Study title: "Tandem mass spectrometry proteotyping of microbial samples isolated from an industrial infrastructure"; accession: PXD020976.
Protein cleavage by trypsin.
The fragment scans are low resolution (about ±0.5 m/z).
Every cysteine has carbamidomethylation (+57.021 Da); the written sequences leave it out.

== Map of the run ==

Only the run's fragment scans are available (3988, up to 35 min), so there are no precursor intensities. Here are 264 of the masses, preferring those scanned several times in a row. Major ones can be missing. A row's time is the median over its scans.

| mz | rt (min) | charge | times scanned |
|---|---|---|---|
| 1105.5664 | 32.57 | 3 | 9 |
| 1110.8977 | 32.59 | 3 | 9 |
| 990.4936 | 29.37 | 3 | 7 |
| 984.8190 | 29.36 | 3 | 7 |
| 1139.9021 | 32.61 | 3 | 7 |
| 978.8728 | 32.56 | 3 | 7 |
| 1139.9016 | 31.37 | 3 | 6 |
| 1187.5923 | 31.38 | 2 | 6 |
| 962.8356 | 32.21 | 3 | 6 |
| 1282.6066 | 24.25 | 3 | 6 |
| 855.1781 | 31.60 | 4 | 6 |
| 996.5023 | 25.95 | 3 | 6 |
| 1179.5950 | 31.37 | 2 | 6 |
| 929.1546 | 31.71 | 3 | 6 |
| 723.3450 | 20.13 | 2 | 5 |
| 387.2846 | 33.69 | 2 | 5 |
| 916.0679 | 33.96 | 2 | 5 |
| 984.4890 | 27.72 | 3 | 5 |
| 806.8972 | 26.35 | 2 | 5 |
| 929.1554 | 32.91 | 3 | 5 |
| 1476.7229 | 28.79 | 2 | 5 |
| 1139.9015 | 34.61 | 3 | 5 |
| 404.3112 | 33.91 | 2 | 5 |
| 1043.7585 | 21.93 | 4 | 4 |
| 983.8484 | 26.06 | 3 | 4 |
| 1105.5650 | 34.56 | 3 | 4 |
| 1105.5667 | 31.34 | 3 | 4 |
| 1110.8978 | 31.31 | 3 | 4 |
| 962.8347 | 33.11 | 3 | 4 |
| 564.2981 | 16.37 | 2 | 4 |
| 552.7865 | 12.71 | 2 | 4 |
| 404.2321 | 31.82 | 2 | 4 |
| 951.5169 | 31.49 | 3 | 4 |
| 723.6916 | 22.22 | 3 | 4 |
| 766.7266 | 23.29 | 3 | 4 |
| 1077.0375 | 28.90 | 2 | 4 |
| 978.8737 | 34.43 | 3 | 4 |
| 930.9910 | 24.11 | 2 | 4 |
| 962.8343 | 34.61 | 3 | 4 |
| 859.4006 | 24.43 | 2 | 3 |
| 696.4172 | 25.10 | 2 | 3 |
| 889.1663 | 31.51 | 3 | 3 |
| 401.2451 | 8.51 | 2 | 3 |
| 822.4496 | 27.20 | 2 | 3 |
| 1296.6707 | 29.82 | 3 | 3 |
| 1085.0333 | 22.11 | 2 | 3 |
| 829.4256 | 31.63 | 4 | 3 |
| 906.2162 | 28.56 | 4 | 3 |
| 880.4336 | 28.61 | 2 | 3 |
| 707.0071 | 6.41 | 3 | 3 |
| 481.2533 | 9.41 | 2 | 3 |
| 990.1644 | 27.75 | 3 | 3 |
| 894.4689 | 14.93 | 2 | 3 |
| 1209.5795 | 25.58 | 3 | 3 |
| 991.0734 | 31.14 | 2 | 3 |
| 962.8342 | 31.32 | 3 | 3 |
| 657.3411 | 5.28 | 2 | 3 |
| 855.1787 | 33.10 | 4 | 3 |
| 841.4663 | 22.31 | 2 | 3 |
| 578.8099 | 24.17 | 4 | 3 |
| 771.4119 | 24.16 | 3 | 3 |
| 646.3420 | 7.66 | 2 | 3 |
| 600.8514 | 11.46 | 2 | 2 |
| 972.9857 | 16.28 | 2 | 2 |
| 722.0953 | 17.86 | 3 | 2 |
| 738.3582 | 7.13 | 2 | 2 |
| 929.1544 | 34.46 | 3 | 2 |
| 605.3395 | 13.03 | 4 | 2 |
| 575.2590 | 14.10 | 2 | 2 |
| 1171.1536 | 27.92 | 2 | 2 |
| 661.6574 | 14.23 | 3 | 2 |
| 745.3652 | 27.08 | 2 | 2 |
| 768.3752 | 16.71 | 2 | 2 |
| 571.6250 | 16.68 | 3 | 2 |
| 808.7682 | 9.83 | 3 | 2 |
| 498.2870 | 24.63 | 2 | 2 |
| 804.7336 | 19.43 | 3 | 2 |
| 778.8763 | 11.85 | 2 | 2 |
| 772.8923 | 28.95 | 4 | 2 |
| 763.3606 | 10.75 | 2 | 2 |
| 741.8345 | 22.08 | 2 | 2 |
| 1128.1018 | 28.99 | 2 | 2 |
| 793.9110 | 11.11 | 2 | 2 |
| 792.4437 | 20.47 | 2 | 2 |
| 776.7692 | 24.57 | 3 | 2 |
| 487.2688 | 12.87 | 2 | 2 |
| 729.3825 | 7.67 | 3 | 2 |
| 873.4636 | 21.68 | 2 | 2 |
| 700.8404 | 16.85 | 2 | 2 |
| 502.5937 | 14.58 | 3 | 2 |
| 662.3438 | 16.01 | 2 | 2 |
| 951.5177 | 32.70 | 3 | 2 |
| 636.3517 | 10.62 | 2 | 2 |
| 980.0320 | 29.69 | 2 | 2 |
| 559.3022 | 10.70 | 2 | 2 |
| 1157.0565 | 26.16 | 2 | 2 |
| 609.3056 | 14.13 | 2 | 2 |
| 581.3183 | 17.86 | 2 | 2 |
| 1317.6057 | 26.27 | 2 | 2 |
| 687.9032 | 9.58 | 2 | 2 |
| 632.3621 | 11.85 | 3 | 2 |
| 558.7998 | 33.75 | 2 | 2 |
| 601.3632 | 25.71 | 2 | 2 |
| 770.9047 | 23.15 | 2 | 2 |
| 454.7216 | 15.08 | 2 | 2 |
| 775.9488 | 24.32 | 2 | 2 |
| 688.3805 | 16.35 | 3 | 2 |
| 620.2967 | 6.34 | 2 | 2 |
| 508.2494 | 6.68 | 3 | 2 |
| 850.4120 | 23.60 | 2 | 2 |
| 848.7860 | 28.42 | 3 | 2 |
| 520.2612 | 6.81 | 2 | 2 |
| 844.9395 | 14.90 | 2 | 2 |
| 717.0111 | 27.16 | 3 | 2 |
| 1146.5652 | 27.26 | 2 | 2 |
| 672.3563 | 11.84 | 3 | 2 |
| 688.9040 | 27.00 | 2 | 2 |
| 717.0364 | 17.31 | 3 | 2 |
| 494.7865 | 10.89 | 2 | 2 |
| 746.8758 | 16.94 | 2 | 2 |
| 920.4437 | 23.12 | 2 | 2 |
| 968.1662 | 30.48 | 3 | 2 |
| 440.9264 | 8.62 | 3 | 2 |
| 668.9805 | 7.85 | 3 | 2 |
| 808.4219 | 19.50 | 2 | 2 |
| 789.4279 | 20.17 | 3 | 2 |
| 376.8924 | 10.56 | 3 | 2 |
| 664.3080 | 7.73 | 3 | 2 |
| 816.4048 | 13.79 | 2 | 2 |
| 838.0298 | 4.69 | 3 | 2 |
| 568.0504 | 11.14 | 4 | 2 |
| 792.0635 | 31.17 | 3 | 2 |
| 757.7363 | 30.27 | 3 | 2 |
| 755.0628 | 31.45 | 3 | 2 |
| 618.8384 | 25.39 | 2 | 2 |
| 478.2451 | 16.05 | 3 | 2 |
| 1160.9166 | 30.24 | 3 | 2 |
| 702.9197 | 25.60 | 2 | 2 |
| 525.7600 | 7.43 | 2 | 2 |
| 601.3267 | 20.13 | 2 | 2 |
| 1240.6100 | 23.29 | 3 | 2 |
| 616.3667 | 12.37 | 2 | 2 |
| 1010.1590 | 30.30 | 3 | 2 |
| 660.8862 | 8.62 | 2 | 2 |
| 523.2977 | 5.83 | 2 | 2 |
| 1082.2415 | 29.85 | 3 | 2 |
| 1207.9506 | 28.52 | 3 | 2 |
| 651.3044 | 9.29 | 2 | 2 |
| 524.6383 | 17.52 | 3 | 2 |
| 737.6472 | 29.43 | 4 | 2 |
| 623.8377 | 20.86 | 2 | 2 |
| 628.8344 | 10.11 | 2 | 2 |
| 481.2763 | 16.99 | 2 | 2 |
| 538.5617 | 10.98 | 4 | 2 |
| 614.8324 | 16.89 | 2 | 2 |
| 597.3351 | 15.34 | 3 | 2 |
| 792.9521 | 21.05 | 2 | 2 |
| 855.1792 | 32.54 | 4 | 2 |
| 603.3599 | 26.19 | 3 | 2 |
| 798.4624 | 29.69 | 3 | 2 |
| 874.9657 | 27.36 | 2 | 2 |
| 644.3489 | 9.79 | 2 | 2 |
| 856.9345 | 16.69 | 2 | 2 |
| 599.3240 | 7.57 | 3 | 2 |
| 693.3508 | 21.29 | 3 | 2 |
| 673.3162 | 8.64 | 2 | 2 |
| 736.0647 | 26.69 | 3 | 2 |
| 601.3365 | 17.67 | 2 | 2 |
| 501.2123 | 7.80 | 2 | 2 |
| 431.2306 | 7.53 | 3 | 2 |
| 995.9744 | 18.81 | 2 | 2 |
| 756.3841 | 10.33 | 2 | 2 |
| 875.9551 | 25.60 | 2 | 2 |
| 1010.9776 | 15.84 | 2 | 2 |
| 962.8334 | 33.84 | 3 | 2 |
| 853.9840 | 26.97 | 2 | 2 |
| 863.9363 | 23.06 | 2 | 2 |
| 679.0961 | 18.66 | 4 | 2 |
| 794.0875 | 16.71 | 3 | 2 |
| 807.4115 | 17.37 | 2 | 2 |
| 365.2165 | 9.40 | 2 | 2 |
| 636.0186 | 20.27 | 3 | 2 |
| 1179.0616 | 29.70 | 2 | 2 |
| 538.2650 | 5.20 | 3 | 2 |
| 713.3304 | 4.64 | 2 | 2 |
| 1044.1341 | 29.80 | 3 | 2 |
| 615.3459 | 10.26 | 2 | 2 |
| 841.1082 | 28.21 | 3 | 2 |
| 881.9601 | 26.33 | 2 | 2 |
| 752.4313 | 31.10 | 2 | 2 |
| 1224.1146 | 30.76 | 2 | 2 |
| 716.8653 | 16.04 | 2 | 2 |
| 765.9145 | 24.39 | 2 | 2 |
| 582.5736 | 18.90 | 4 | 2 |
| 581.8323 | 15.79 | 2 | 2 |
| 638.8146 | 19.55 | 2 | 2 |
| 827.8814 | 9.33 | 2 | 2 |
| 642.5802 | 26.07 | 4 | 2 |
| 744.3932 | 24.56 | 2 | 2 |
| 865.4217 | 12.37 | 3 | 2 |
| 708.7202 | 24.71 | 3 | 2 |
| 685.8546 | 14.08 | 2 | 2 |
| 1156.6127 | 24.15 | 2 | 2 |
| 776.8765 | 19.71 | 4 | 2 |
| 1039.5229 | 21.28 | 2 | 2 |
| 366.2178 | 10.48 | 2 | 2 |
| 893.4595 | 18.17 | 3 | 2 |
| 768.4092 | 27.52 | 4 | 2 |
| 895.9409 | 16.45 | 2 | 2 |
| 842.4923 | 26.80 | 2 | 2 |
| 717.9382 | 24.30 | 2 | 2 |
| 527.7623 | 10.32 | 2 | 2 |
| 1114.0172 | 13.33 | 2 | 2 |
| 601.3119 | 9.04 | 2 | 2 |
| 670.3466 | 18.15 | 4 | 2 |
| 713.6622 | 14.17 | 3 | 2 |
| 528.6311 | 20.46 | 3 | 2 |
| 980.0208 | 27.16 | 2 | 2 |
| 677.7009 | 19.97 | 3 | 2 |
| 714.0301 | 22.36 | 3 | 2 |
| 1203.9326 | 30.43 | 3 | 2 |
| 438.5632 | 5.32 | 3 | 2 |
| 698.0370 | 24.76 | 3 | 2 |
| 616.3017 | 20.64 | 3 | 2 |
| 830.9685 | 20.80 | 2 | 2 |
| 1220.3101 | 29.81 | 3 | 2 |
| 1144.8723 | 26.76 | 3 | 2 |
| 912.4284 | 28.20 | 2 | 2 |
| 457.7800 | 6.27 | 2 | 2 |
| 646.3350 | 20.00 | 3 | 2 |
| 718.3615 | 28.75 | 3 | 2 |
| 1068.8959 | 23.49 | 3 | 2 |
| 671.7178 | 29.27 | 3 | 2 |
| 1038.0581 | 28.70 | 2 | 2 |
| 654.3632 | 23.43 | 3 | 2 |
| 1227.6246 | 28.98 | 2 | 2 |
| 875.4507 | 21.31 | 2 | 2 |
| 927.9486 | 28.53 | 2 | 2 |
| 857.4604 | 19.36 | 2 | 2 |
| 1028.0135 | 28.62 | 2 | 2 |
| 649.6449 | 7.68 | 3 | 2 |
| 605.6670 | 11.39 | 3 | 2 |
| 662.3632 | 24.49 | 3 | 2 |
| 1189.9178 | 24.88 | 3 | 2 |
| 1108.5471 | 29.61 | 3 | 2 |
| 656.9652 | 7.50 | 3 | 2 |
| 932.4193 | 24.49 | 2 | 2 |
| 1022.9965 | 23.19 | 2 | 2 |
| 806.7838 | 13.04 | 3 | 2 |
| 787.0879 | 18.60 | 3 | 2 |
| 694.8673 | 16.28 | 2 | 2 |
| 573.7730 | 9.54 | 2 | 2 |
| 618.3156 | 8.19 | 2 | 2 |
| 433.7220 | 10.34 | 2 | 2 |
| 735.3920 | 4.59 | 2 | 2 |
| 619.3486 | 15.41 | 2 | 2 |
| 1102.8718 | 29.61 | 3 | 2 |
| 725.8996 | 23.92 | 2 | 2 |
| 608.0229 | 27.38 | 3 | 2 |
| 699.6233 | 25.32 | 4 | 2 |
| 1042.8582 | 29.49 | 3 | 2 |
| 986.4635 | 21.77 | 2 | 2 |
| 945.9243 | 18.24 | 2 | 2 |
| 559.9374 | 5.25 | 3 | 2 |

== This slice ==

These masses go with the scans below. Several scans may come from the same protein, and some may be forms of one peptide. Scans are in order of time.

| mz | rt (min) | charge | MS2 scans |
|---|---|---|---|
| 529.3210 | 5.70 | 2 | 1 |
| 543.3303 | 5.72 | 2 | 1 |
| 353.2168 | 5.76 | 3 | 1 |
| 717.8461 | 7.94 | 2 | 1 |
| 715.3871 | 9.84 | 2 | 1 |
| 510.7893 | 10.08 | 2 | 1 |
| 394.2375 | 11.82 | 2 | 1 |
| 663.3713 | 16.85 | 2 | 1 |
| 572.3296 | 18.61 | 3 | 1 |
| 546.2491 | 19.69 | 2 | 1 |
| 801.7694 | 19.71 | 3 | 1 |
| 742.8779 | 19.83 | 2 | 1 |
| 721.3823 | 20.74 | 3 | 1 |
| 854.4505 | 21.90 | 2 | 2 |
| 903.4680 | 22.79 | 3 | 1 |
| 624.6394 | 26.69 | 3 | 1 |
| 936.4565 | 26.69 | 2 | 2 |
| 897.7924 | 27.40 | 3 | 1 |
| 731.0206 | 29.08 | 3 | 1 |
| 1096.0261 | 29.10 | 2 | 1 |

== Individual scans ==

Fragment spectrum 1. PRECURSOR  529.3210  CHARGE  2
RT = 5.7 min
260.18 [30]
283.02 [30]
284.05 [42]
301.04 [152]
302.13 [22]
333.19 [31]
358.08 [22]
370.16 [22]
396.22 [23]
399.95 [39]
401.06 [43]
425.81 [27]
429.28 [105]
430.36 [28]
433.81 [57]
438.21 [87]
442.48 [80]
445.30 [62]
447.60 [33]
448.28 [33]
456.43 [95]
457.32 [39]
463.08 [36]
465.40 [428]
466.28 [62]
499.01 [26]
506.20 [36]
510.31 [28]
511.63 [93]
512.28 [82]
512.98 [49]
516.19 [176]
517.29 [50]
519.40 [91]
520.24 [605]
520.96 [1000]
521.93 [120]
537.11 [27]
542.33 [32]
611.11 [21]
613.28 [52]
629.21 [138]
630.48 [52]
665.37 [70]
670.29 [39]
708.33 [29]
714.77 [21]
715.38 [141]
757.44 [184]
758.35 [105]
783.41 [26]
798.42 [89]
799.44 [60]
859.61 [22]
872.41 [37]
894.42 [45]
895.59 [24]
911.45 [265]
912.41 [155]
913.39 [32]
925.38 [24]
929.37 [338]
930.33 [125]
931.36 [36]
Annotation: y2 +IK (260.18), y4 +GQ (445.30), y5 +A (516.19), y6 +L (629.21), y7 +K (757.44), y8 +D (872.41), y9 +G (929.37), y9++ (465.40), b3 +KGD (301.04), b4 +K (429.28), b5 +L (542.33), b6 +A (613.28), b7 +G (670.29), b8 +Q (798.42), b9 +I (911.45), b3-H2O (283.02), b3-NH3 (284.05), b9-NH3 (894.42), b9++ or y9-H2O++ (456.43), precursor-H2O++ (520.24), b4 13C (430.36), y5 13C (517.29), y7 13C (758.35), b9-NH3 13C (895.59), b9 13C (912.41), y9 13C (930.33)
Leading candidate: KGDKLAGQIK (99%)

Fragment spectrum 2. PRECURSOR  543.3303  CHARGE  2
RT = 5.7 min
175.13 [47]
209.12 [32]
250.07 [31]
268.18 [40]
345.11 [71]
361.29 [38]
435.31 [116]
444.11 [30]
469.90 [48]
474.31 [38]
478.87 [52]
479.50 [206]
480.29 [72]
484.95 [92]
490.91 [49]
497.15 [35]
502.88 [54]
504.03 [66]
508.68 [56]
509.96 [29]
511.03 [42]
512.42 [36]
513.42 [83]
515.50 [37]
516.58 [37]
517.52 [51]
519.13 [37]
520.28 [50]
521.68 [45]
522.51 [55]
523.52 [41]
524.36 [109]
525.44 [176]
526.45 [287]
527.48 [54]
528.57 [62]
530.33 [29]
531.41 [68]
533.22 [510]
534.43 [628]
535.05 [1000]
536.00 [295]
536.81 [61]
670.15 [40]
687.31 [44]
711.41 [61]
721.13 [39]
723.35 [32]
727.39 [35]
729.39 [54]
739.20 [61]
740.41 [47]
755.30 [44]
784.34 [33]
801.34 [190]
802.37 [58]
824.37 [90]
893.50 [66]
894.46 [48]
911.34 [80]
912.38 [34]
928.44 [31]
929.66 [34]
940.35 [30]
Annotation: y1 +R (175.13), y4 +VLS (474.31), y6 +NV (687.31), y7 +N (801.34), y8++ +R (479.50), b4 (513.42), b6 +VV (711.41), b7 +L (824.37), b8 +S (911.34), y7-NH3 (784.34), b2-NH3 (268.18), b8-H2O (893.50), precursor-H2O++ (534.43), precursor-NH3++ (535.05), y7 13C (802.37), b8 13C (912.38)
Leading candidate: KRNNVVLSR (99%)

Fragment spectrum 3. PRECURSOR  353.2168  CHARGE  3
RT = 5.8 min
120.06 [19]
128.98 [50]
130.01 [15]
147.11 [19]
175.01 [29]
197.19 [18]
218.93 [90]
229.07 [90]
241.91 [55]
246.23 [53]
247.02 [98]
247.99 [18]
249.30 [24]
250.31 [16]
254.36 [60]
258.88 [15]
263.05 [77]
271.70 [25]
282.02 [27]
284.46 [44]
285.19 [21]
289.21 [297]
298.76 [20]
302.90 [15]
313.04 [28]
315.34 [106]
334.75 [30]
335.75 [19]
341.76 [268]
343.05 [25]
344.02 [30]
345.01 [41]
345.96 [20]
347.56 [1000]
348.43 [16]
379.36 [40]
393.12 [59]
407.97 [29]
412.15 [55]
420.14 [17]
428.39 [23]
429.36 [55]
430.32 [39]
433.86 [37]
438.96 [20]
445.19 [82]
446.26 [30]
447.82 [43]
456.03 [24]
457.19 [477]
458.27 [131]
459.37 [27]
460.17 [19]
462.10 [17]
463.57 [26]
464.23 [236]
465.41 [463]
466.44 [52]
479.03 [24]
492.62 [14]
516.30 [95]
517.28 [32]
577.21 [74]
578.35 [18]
Same neutral mass as scan 1, at another charge and at about the same time. Shared peaks include scan 1's b4, y4, y5 and y9++.
Annotation: y4 (445.19), y5 +A (516.30), y6++ +L (315.34), y9++ +GDK (465.41), b4 (429.36), precursor-H2O+++ (347.56), y4 13C (446.26), y5 13C (517.28)
Leading candidate: KGDKLAGQIK (99%)

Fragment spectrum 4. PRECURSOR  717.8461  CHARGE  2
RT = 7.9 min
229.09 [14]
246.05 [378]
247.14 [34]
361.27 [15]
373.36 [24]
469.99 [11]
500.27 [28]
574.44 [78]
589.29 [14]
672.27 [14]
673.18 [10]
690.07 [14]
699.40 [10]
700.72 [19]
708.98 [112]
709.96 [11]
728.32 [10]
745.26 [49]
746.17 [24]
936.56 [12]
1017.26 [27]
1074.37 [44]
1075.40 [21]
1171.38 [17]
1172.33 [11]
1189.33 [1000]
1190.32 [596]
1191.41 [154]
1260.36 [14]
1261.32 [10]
Annotation: y2 +AR (246.05), y6 (745.26), y6++ (373.36), y10++ (574.44), b10 (1074.37), b11 +D (1189.33), y9-NH3 (1017.26), precursor-H2O++ (708.98), y6 13C (746.17), b10 13C (1075.40), b11 13C (1190.32)
Leading candidate: ASEISSDRVEDAR (99%)

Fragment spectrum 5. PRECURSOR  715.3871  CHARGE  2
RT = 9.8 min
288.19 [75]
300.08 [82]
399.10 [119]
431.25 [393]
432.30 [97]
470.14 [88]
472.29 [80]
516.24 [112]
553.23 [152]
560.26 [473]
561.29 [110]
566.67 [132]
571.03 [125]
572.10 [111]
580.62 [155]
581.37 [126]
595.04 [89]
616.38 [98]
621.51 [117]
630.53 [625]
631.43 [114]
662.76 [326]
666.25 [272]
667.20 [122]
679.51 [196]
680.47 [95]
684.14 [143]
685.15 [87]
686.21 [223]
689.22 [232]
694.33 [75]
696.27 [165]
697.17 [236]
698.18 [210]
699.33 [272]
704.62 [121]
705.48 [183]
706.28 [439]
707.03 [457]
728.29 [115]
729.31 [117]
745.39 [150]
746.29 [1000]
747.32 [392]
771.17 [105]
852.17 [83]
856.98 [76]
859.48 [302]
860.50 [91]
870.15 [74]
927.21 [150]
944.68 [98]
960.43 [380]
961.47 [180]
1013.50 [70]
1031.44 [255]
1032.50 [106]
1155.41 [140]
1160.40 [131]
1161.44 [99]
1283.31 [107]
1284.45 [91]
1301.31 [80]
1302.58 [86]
Annotation: y3 +RQK (431.25), y4 +E (560.26), y5 +E (689.22), y6 +G (746.29), y7 +L (859.48), y8 +T (960.43), y9 +A (1031.44), y9++ (516.24), y10 +E (1160.40), y11++ +V (630.53), b4 (399.10), b5 +A (470.14), b11 (1155.41), y6-H2O (728.29), y6-NH3 (729.31), y9-H2O (1013.50), b6-H2O (553.23), b7-H2O (666.25), precursor-H2O++ (706.28), y3 13C (432.30), y4 13C (561.29), b7-H2O 13C (667.20), y6 13C (747.32), y7 13C (860.50), y8 13C (961.47), y9 13C (1032.50), y10 13C (1161.44)
Leading candidate: AVVEATLGEERQK (99%)

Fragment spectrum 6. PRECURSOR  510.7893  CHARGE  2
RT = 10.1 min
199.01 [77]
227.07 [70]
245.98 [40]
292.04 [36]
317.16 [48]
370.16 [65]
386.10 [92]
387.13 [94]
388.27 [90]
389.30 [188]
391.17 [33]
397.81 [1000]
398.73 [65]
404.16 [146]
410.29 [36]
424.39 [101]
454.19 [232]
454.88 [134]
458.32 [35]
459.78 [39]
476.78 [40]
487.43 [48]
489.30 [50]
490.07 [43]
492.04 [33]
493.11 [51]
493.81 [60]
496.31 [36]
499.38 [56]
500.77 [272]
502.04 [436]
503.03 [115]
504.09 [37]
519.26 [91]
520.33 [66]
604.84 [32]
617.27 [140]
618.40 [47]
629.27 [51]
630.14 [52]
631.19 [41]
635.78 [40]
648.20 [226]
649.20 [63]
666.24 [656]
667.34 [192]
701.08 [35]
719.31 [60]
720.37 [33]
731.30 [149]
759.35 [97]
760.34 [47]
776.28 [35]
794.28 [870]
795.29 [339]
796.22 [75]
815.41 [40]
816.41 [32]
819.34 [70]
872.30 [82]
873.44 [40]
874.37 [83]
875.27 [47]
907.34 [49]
Annotation: y3 +QEK (404.16), y4 +D (519.26), y5 +F (666.24), y6 +K (794.28), y6++ (397.81), y7 +L (907.34), y7++ (454.19), b2 +IL (227.07), b5 +KFD (617.27), b7 +QE (874.37), y3-H2O (386.10), y3-NH3 (387.13), y5-H2O (648.20), y6-H2O (776.28), a2 (199.01), precursor-H2O++ (502.04), b5 13C (618.40), y5 13C (667.34), y6 13C (795.29), b7 13C (875.27)
Leading candidate: ILKFDQEK (99%)

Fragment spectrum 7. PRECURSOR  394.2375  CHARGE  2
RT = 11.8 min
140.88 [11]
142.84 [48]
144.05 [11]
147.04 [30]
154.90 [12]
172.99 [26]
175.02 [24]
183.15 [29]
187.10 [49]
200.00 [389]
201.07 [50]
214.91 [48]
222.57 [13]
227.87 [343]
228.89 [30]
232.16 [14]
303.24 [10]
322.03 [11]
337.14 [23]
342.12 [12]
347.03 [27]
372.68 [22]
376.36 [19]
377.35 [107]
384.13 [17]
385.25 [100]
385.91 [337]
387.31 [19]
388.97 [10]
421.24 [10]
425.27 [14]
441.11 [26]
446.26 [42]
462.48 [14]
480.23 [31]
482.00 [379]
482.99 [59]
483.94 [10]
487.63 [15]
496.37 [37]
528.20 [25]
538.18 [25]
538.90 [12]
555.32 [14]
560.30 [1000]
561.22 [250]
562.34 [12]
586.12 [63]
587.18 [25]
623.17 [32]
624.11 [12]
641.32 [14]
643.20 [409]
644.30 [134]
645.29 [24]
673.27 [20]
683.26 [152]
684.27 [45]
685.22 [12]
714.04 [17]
Annotation: y1 +K (147.04), y3 +SI (347.03), y4 +V (446.26), y5 +N (560.30), y6 +I (673.27), y6++ (337.14), b2 +NI (227.87), b4 +NV (441.11), b5 +S (528.20), b6-H2O (623.17), a2 (200.00), precursor-H2O++ (385.25), y5 13C (561.22), b6-H2O 13C (624.11)
Leading candidate: NINVSIK (98%)

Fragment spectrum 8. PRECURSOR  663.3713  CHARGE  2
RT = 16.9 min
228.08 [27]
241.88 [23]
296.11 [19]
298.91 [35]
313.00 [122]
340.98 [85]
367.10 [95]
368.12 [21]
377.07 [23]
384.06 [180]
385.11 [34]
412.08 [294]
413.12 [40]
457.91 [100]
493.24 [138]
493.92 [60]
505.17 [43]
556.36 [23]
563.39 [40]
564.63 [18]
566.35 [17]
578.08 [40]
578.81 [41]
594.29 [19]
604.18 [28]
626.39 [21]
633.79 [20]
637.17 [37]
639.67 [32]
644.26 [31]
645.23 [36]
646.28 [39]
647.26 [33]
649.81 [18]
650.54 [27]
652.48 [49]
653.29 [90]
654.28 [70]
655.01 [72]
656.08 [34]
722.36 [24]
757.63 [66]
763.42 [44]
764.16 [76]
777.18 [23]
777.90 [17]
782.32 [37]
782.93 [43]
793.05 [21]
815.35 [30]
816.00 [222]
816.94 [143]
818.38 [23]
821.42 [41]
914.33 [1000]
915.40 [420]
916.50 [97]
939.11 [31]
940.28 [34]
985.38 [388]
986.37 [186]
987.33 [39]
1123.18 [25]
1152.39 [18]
Annotation: y3 +MAR (377.07), y4 +Q (505.17), y5 +V (604.18), y9 (914.33), y9++ (457.91), y10 +A (985.38), y10++ (493.24), b4 (340.98), b5 +A (412.08), b9 (722.36), b10 +V (821.42), y6-NH3 (644.26), a4 (313.00), a5 (384.06), b5 13C (413.12), y9 13C (915.40), y10 13C (986.37)
Leading candidate: VAGIAPGVGVQMAR (99%)

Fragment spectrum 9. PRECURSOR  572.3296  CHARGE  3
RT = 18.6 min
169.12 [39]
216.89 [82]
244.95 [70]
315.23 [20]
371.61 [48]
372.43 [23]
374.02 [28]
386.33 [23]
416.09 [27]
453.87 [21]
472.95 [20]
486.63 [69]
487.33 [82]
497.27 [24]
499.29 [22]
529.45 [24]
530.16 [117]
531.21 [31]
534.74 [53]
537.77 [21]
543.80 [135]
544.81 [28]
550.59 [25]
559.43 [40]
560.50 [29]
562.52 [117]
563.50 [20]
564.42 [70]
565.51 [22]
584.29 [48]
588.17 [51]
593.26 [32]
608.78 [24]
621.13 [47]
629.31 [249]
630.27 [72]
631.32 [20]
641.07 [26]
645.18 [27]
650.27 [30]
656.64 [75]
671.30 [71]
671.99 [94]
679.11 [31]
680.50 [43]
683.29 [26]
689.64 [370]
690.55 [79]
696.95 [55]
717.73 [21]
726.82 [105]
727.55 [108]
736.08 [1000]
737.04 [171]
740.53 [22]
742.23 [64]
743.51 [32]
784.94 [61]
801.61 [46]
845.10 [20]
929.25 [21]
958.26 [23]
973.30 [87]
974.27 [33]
Annotation: y4 (416.09), y5 +N (530.16), y6 +V (629.31), y13++ (671.30), y14++ +E (736.08), b2 +LM (244.95), b3 +E (374.02), b5 +TL (588.17), b9 (973.30), b9++ (487.33), b10++ +I (543.80), b11++ +V (593.26), b12++ +N (650.27), b15++ +GIV (784.94), a2 (216.89), y5 13C (531.21), y6 13C (630.27), b9 13C (974.27)
Leading candidate: LMETLKEGAIVNGIVK (99%)

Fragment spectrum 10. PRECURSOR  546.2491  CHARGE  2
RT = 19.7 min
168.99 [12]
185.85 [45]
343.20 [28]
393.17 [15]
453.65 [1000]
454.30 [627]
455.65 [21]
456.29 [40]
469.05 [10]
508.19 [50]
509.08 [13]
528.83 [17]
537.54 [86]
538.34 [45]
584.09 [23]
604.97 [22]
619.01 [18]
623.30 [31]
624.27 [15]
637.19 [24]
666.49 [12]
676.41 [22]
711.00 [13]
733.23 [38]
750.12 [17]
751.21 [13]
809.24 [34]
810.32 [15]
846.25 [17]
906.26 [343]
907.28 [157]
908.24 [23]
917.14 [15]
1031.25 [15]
Annotation: y4 (508.19), y5 +D (623.30), y6 +W (809.24), y7 +P (906.26), y7++ (453.65), b2 +AN (185.85), b5 +PWD (584.09), b7 +DF (846.25), b2-NH3 (168.99), y4 13C (509.08), y5 13C (624.27), y6 13C (810.32), y7 13C (907.28)
Leading candidate: ANPWDDFAR (99%)

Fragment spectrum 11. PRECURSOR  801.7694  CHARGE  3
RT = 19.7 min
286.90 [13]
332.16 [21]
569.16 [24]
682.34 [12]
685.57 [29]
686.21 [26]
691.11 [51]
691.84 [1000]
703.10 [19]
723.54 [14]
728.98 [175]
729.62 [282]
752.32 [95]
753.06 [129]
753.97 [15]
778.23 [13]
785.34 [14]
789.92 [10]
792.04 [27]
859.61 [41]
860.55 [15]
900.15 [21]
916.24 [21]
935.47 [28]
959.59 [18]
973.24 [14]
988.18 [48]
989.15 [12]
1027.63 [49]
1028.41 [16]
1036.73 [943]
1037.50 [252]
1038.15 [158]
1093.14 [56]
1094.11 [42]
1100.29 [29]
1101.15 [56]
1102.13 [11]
Annotation: y9 (1038.15), y13++ (752.32), y15++ +VD (859.61), y16++ +L (916.24), y18++ +GS (988.18), y19++ +P (1036.73), y19+++ (691.84), y20++ +L (1093.14), y20+++ (728.98), b3 +AFL (332.16), b7 (686.21), b9 +VD (900.15), b20++ (1100.29), b21+++ +G (753.06), b11-H2O++ (569.16)
Leading candidate: AFLPGSLVDVRPIKDTTPYEGK (99%)

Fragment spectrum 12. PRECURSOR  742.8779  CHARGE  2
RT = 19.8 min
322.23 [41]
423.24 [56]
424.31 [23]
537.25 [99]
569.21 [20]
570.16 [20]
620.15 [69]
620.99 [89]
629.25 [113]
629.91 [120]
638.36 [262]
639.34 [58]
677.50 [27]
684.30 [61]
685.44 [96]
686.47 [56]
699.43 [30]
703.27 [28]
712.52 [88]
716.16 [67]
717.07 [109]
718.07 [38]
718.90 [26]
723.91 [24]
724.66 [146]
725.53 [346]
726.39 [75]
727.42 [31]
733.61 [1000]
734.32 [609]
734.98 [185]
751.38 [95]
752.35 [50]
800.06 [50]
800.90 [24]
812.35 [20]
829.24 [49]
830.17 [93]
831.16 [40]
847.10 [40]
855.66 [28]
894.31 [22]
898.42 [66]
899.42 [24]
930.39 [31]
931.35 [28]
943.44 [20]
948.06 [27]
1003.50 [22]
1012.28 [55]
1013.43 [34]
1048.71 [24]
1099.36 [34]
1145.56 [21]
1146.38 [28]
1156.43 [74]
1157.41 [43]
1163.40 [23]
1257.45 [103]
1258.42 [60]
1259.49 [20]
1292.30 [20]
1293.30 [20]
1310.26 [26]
Annotation: y2 +FR (322.23), y3 +T (423.24), y4 +N (537.25), y5 +T (638.36), y6 +I (751.38), y7 +F (898.42), y11 (1257.45), y11++ (629.25), b11 (1163.40), b6-H2O (569.21), b9-H2O (930.39), b11-H2O (1145.56), precursor-H2O++ (733.61), y5 13C (639.34), y6 13C (752.35), y7 13C (899.42), y11 13C (1258.42)
Leading candidate: INTGSNFITNTFR (99%)

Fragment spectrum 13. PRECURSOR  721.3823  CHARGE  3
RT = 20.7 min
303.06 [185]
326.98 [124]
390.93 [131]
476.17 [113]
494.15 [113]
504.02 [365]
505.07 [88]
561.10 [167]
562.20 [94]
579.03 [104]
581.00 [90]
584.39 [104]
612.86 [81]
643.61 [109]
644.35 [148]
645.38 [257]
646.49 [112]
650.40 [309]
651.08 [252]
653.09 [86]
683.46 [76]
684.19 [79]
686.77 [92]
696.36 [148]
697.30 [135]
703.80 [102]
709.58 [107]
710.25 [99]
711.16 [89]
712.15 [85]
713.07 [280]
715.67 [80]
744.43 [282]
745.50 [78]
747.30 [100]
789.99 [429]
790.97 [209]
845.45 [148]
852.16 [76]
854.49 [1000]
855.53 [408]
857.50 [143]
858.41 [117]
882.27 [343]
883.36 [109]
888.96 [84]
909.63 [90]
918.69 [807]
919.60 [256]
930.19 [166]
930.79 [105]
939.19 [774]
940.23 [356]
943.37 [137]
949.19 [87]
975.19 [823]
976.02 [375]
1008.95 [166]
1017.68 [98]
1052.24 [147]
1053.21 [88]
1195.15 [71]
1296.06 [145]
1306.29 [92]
Annotation: y2 +RK (303.06), y5 +NID (645.38), y6 +V (744.43), y7 +I (857.50), y10++ +TAM (581.00), y14++ (789.99), y15++ +E (854.49), y16++ +K (918.69), y16+++ (612.86), y17++ +L (975.19), y17+++ (650.40), y18+++ +V (683.46), b5 (584.39), b13++ (710.25), b17++ (930.79), b18++ +R (1008.95), b11-H2O++ (579.03), precursor-H2O+++ (715.67), y6 13C (745.50)
Leading candidate: NVLKEGETMTAMIVNIDRK (99%)

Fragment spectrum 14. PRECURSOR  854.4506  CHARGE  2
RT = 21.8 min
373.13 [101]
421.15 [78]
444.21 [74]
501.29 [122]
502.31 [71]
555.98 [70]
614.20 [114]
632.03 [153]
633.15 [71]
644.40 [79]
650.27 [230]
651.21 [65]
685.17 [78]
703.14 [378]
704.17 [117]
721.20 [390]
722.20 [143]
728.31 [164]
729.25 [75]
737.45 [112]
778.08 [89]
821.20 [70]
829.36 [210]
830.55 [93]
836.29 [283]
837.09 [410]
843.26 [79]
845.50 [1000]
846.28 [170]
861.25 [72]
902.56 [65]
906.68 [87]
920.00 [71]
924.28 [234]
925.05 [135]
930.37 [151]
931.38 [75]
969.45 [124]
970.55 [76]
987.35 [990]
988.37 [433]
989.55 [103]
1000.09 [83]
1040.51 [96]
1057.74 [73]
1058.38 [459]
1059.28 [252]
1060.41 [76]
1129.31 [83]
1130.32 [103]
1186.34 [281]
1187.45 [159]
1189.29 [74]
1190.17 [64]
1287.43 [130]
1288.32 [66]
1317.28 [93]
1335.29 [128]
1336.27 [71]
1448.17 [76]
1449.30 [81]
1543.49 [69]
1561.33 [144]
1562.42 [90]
Annotation: y3 +LLK (373.13), y4 +A (444.21), y5 +G (501.29), y6 +L (614.20), y7 +N (728.31), y8 +T (829.36), y9 +T (930.37), y10 +G (987.35), y11 +A (1058.38), y12 +A (1129.31), y13 +G (1186.34), y14 +T (1287.43), y14++ (644.40), y16++ +AD (737.45), b4 (421.15), b7 +TGA (650.27), b8 +A (721.20), b9 +G (778.08), b15 (1335.29), y10-H2O (969.45), y11-H2O (1040.51), b7-H2O (632.03), b8-H2O (703.14), b10-H2O (861.25), b13-H2O (1189.29), b15-H2O (1317.28), precursor-H2O++ (845.50), b7-H2O 13C (633.15), b7 13C (651.21), b8-H2O 13C (704.17), b8 13C (722.20), y7 13C (729.25), y8 13C (830.55), y9 13C (931.38), y10-H2O 13C (970.55), y10 13C (988.37), y11 13C (1059.28), y13 13C (1187.45), b13-H2O 13C (1190.17), y14 13C (1288.32), b15 13C (1336.27)
Leading candidate: FSADTGAAGTTNLGALLK (99%)

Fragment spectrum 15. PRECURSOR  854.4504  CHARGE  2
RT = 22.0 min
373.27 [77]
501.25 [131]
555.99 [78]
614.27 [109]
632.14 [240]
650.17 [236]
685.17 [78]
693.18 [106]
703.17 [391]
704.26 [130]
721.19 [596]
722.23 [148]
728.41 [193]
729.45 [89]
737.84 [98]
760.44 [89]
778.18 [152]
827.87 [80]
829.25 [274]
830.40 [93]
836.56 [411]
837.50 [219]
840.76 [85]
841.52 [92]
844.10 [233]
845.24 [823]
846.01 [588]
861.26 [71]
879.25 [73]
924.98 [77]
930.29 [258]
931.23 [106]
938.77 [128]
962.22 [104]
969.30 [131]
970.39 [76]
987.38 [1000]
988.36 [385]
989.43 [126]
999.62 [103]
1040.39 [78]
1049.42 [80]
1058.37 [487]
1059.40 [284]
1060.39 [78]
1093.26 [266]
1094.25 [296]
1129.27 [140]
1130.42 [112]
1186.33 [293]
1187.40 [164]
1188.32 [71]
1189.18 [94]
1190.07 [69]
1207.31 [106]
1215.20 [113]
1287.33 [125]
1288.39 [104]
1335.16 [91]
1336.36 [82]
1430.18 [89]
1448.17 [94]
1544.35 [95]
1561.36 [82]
Same precursor as scan 14 and at about the same time. Recurring here: scan 14's y7, y8, y9, y10, y11, y12, y13 and y14.
Annotation: y3 +LLK (373.27), y5 +GA (501.25), y6 +L (614.27), y7 +N (728.41), y8 +T (829.25), y9 +T (930.29), y10 +G (987.38), y11 +A (1058.37), y12 +A (1129.27), y13 +G (1186.33), y14 +T (1287.33), b7 (650.17), b8 +A (721.19), b9 +G (778.18), b10 +T (879.25), b12 +TN (1094.25), b13 +L (1207.31), y10-H2O (969.30), y11-H2O (1040.39), b7-H2O (632.14), b8-H2O (703.17), b10-H2O (861.26), b11-H2O (962.22), a8 (693.18), precursor-H2O++ (845.24), b8-H2O 13C (704.26), b8 13C (722.23), y7 13C (729.45), y8 13C (830.40), y9 13C (931.23), y10 13C (988.36), y11 13C (1059.40), y12 13C (1130.42), y13 13C (1187.40), y14 13C (1288.39)
Leading candidate: FSADTGAAGTTNLGALLK (99%)

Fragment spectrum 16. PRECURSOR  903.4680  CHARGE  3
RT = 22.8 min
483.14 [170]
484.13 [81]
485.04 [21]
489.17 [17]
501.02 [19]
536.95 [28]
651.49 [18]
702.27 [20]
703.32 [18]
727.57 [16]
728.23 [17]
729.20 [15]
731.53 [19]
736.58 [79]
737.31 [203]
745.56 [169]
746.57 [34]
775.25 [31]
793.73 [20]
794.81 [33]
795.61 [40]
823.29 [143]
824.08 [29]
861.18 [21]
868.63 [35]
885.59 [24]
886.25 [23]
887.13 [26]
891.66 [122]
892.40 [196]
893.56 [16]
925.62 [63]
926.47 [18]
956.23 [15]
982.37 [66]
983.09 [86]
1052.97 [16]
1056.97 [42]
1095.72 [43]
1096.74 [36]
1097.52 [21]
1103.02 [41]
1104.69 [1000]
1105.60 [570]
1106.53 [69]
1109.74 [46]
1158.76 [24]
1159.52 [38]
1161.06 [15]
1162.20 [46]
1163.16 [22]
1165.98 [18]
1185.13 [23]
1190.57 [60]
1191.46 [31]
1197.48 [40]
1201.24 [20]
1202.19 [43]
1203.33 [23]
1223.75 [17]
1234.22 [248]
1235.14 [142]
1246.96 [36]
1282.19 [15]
Annotation: y10++ (536.95), y14++ (745.56), y16++ +FV (868.63), y17++ +N (925.62), y20++ +PFN (1104.69), y21++ +D (1162.20), y22++ +G (1190.57), y23++ +S (1234.22), y23+++ (823.29), b5-H2O (483.14)
Leading candidate: QLSGDPFNNFVSTNDKGSIVQVTIK (99%)

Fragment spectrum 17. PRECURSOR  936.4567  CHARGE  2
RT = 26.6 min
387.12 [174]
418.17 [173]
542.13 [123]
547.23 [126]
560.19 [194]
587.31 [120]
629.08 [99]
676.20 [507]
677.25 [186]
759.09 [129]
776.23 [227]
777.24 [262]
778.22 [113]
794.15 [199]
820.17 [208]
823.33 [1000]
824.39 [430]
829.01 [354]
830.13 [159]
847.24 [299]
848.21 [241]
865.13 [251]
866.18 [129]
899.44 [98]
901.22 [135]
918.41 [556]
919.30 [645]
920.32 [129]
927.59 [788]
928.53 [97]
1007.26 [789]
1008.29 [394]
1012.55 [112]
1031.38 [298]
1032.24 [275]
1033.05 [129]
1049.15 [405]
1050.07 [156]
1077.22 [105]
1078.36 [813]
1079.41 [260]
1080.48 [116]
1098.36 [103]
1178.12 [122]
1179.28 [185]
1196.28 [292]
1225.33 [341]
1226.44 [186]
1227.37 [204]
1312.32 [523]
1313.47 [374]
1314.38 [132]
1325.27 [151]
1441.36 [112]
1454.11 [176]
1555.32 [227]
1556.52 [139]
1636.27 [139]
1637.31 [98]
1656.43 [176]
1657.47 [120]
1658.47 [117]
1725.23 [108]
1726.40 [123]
Annotation: y4 (418.17), y5 +E (547.23), y6 +E (676.20), y7 +F (823.33), y9 +AL (1007.26), y10 +A (1078.36), y11 +F (1225.33), y12 +S (1312.32), y13 +E (1441.36), y14 +N (1555.32), y15 +T (1656.43), y15++ (829.01), b5 (560.19), b7 +SF (794.15), b8 +A (865.13), b10 +AL (1049.15), b11 +F (1196.28), b12 +E (1325.27), b5-H2O (542.13), b6-H2O (629.08), b7-H2O (776.23), b7-NH3 (777.24), b8-H2O (847.24), b11-NH3 (1179.28), precursor-H2O++ (927.59), y6 13C (677.25), b7-NH3 13C (778.22), y7 13C (824.39), b8 13C (866.18), y9 13C (1008.29), b10 13C (1050.07), y10 13C (1079.41), y11 13C (1226.44), y12 13C (1313.47), y15 13C (1657.47)
Leading candidate: SQTNESFAALFEESIAK (99%)

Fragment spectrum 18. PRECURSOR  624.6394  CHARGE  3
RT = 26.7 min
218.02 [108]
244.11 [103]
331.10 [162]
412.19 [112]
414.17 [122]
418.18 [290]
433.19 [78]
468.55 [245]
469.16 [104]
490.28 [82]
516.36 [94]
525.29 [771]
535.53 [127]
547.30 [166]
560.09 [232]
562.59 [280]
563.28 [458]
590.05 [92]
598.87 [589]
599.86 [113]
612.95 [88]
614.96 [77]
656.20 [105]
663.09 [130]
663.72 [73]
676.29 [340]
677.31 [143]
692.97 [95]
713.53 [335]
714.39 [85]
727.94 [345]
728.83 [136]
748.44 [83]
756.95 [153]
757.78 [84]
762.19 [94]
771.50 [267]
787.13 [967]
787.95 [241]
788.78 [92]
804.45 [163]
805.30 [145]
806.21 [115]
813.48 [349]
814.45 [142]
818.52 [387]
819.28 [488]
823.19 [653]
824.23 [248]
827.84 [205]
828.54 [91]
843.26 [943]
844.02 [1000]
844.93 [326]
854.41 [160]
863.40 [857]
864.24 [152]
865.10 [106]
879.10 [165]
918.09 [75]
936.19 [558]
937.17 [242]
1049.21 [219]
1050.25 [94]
Same neutral mass as scan 17, in a different charge state and at about the same time. Recurring here: scan 17's b5, b10, y4, y5, y6 and y7.
Annotation: y2 +AK (218.02), y3 +I (331.10), y4 +S (418.18), y5 +E (547.30), y6 +E (676.29), y7 +F (823.19), y7++ (412.19), b5 (560.09), b8++ +SFA (433.19), b10 +AL (1049.21), b10++ (525.29), b11++ +F (598.87), b12++ +E (663.09), b13++ +E (727.94), b14++ +S (771.50), b15++ +I (827.84), b16++ +A (863.40), b9-H2O (918.09), b14-H2O++ (762.19), b16-H2O++ (854.41), y8++ or b9++ (468.55), b9 or y8 (936.19), y6 13C (677.31), y7 13C (824.23), b10 13C (1050.25)
Leading candidate: SQTNESFAALFEESIAK (99%)

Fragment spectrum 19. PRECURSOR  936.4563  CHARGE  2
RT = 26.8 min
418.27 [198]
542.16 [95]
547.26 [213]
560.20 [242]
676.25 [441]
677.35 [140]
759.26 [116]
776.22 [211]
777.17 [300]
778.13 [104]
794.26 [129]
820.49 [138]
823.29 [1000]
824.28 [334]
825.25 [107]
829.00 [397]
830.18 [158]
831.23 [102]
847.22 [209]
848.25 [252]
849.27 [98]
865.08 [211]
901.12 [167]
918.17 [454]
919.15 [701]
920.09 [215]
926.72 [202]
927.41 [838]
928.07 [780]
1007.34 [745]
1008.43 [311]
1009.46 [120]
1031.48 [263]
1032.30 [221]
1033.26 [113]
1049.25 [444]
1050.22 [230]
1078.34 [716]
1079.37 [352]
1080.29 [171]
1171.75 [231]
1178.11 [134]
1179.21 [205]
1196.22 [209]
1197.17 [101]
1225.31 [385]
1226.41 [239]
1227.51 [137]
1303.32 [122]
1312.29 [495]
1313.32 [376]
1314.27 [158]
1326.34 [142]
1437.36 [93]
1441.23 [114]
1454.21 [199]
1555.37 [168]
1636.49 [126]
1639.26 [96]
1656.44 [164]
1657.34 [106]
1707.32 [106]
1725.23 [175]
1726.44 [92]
The same precursor as scan 17 and at about the same time. The peaks in common include that scan's y7, y9, y10, y11, y12, y14, y15 and y15++.
Annotation: y4 (418.27), y5 +E (547.26), y6 +E (676.25), y7 +F (823.29), y9 +AL (1007.34), y10 +A (1078.34), y11 +F (1225.31), y12 +S (1312.29), y14 +NE (1555.37), y15 +T (1656.44), y15++ (829.00), b5 (560.20), b7 +SF (794.26), b8 +A (865.08), b10 +AL (1049.25), b11 +F (1196.22), b5-H2O (542.16), b7-H2O (776.22), b7-NH3 (777.17), b8-H2O (847.22), b8-NH3 (848.25), b9-H2O (918.17), b11-NH3 (1179.21), b13-NH3 (1437.36), b15-H2O (1636.49), b9-NH3 or y8-NH3 (919.15), precursor-H2O++ (927.41), precursor-NH3++ (928.07), y6 13C (677.35), b7-NH3 13C (778.13), y7 13C (824.28), b8-NH3 13C (849.27), y9 13C (1008.43), b10 13C (1050.22), y10 13C (1079.37), b11 13C (1197.17), y11 13C (1226.41), y12 13C (1313.32), y15 13C (1657.34)
Leading candidate: SQTNESFAALFEESIAK (99%)

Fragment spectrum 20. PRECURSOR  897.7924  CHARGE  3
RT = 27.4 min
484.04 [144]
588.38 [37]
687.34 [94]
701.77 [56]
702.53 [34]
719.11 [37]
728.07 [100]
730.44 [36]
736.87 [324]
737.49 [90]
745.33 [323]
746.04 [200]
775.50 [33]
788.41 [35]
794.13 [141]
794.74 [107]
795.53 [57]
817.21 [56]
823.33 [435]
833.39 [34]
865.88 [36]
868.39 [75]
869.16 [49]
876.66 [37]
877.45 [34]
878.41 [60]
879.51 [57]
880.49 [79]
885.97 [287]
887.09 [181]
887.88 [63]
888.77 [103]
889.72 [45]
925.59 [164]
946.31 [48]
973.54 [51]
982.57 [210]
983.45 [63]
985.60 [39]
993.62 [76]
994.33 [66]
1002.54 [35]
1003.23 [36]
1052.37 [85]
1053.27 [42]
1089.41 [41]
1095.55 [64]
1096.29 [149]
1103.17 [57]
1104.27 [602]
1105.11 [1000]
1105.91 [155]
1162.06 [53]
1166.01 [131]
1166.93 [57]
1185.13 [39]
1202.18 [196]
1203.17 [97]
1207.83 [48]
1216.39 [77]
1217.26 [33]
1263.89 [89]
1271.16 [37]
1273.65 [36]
Against scan 16, the neutral mass is about 17.03 Da lighter. Shared peaks include that scan's y14++, y16++, y17++, y20++, y21++ and y23+++.
Annotation: y6 (687.34), y13++ (701.77), y14++ +S (745.33), y15++ +V (794.74), y16++ +F (868.39), y17++ +N (925.59), y18++ +N (982.57), y20++ +PF (1104.27), y20+++ (736.87), y21++ +D (1162.06), y22+++ +G (794.13), y23+++ +S (823.33), b5 (484.04), b7 +PF (728.07), b10 +NNF (1103.17), b11 +V (1202.18), b18++ (946.31), b20++ +IV (1052.37), b22++ +QV (1166.01), b23++ +T (1216.39), b24-H2O++ (1263.89), b11 13C (1203.17)
Leading candidate: [-17.0265]-QLSGDPFNNFVSTNDKGSIVQVTIK (99%)

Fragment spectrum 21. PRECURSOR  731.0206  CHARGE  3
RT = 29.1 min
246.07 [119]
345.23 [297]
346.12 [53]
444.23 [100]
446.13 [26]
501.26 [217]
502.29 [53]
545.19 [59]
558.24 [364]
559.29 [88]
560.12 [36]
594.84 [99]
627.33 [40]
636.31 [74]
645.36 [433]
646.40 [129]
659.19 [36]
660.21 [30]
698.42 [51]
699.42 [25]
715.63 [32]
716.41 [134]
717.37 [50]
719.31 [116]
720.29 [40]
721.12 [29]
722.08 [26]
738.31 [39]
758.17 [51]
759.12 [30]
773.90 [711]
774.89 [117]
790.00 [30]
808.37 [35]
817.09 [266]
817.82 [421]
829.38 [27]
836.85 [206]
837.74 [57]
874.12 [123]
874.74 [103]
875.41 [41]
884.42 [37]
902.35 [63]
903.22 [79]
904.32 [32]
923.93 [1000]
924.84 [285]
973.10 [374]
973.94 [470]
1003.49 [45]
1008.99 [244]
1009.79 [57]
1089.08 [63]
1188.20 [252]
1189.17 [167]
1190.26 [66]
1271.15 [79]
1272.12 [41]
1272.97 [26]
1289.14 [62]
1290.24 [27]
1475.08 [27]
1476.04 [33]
Annotation: y2 +AR (246.07), y3 +V (345.23), y4 +V (444.23), y5 +G (501.26), y6 +G (558.24), y7 +S (645.36), y8 +A (716.41), y9 +W (902.35), y10 +T (1003.49), b9 (903.22), b12++ +DAV (594.84), b14++ +TW (738.31), b15++ +A (773.90), b16++ +S (817.82), b18++ +GG (874.12), b20++ +VV (973.94), b21++ +A (1008.99), y7-H2O (627.33), y8-H2O (698.42), y9-H2O (884.42), b7-H2O (659.19), b16-H2O++ (808.37), b17-H2O++ (836.85), b19++ or y18++ (923.93), y6 13C (559.29), y7 13C (646.40), y8 13C (717.37), b9 13C (904.32)
Leading candidate: CGGAESDIIDAVTWASGGVVAR (99%)

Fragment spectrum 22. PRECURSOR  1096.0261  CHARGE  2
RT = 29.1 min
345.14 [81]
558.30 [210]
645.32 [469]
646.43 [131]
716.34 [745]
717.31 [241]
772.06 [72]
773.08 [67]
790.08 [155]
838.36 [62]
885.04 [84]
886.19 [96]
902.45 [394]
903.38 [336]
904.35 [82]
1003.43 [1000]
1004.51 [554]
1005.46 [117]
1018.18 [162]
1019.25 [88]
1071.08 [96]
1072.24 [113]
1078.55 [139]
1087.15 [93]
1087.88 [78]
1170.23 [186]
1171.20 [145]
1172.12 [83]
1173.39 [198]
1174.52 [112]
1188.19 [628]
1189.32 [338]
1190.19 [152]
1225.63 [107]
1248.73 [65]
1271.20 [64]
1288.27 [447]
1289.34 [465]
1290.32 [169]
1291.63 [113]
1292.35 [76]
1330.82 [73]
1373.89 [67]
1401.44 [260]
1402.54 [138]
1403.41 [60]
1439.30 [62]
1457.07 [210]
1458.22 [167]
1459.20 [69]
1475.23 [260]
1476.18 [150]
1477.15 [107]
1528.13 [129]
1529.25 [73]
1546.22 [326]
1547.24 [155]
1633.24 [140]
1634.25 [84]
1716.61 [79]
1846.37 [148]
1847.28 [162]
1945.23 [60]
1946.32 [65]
The same neutral mass as scan 21, at another charge and at about the same time. Recurring here: that scan's y3, y6, y7, y8, y9 and y10.
Annotation: y3 +VAR (345.14), y6 +GGV (558.30), y7 +S (645.32), y8 +A (716.34), y9 +W (902.45), y10 +T (1003.43), y12 +AV (1173.39), y13 +D (1288.27), y14 +I (1401.44), y17 +SDI (1716.61), b8 (790.08), b10 +ID (1018.18), b12 +AV (1188.19), b13 +T (1289.34), b14 +W (1475.23), b15 +A (1546.22), b19 (1846.37), b8-H2O (772.06), b9-H2O (885.04), b11-H2O (1071.08), b12-H2O (1170.23), b13-H2O (1271.20), precursor-H2O++ (1087.15), y7 13C (646.43), y8 13C (717.31), y10 13C (1004.51), b10 13C (1019.25), b12-H2O 13C (1171.20), y12 13C (1174.52), b12 13C (1189.32), b13 13C (1290.32), y14 13C (1402.54), b14 13C (1476.18), b15 13C (1547.24), b19 13C (1847.28)
Leading candidate: CGGAESDIIDAVTWASGGVVAR (99%)

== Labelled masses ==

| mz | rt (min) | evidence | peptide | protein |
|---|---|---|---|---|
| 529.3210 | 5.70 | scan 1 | KGDKLAGQIK | rpsA |
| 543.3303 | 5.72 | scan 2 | KRNNVVLSR | rpsA |
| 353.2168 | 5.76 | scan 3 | KGDKLAGQIK | rpsA |
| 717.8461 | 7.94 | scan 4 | ASEISSDRVEDAR | rpsA |
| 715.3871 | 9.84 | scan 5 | AVVEATLGEERQK | rpsA |
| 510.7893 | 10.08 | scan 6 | ILKFDQEK | rpsA |
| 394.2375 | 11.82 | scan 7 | NINVSIK | rpsA |
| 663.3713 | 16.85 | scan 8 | VAGIAPGVGVQMAR | S8 family serine peptidase (A0A7X2HME1) |
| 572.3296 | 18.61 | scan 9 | LMETLKEGAIVNGIVK | rpsA |
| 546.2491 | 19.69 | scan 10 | ANPWDDFAR | rpsA |
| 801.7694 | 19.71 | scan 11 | AFLPGSLVDVRPIKDTTPYEGK | rpsA |
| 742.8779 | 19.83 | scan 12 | INTGSNFITNTFR | S8 family serine peptidase (A0A7X2HME1) |
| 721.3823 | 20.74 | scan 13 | NVLKEGETMTAMIVNIDRK | rpsA |
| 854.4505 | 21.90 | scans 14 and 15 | FSADTGAAGTTNLGALLK | rpsA |
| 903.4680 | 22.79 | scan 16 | QLSGDPFNNFVSTNDKGSIVQVTIK | rpsA |
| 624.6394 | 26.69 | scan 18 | SQTNESFAALFEESIAK | rpsA |
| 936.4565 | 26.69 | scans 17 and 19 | SQTNESFAALFEESIAK | rpsA |
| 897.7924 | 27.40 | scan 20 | [-17.0265]-QLSGDPFNNFVSTNDKGSIVQVTIK | rpsA |
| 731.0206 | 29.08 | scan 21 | CGGAESDIIDAVTWASGGVVAR | S8 family serine peptidase (A0A7X2HME1) |
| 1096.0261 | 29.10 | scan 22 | CGGAESDIIDAVTWASGGVVAR | S8 family serine peptidase (A0A7X2HME1) |

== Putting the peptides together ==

- Scans 1, 2, 3, 4, 5, 6, 7, 9, 10, 11, 13, 14, 15, 16, 17, 18, 19 and 20: 13 peptides of 30S ribosomal protein S1 (rpsA, A0A1C0XIZ7, Ralstonia pickettii). These scans cover residues 2-18, 132-153, 165-173, 175-203, 248-255, 354-362, 366-375, 438-462, 483-514, 517-523 and 537-554 of its 562 residues.
- Scans 8, 12, 21 and 22: 3 peptides of S8 family serine peptidase (GJQ57_11000, A0A7X2HME1, Ralstonia pickettii). These scans cover residues 213-225, 280-293 and 298-319 of its 655 residues.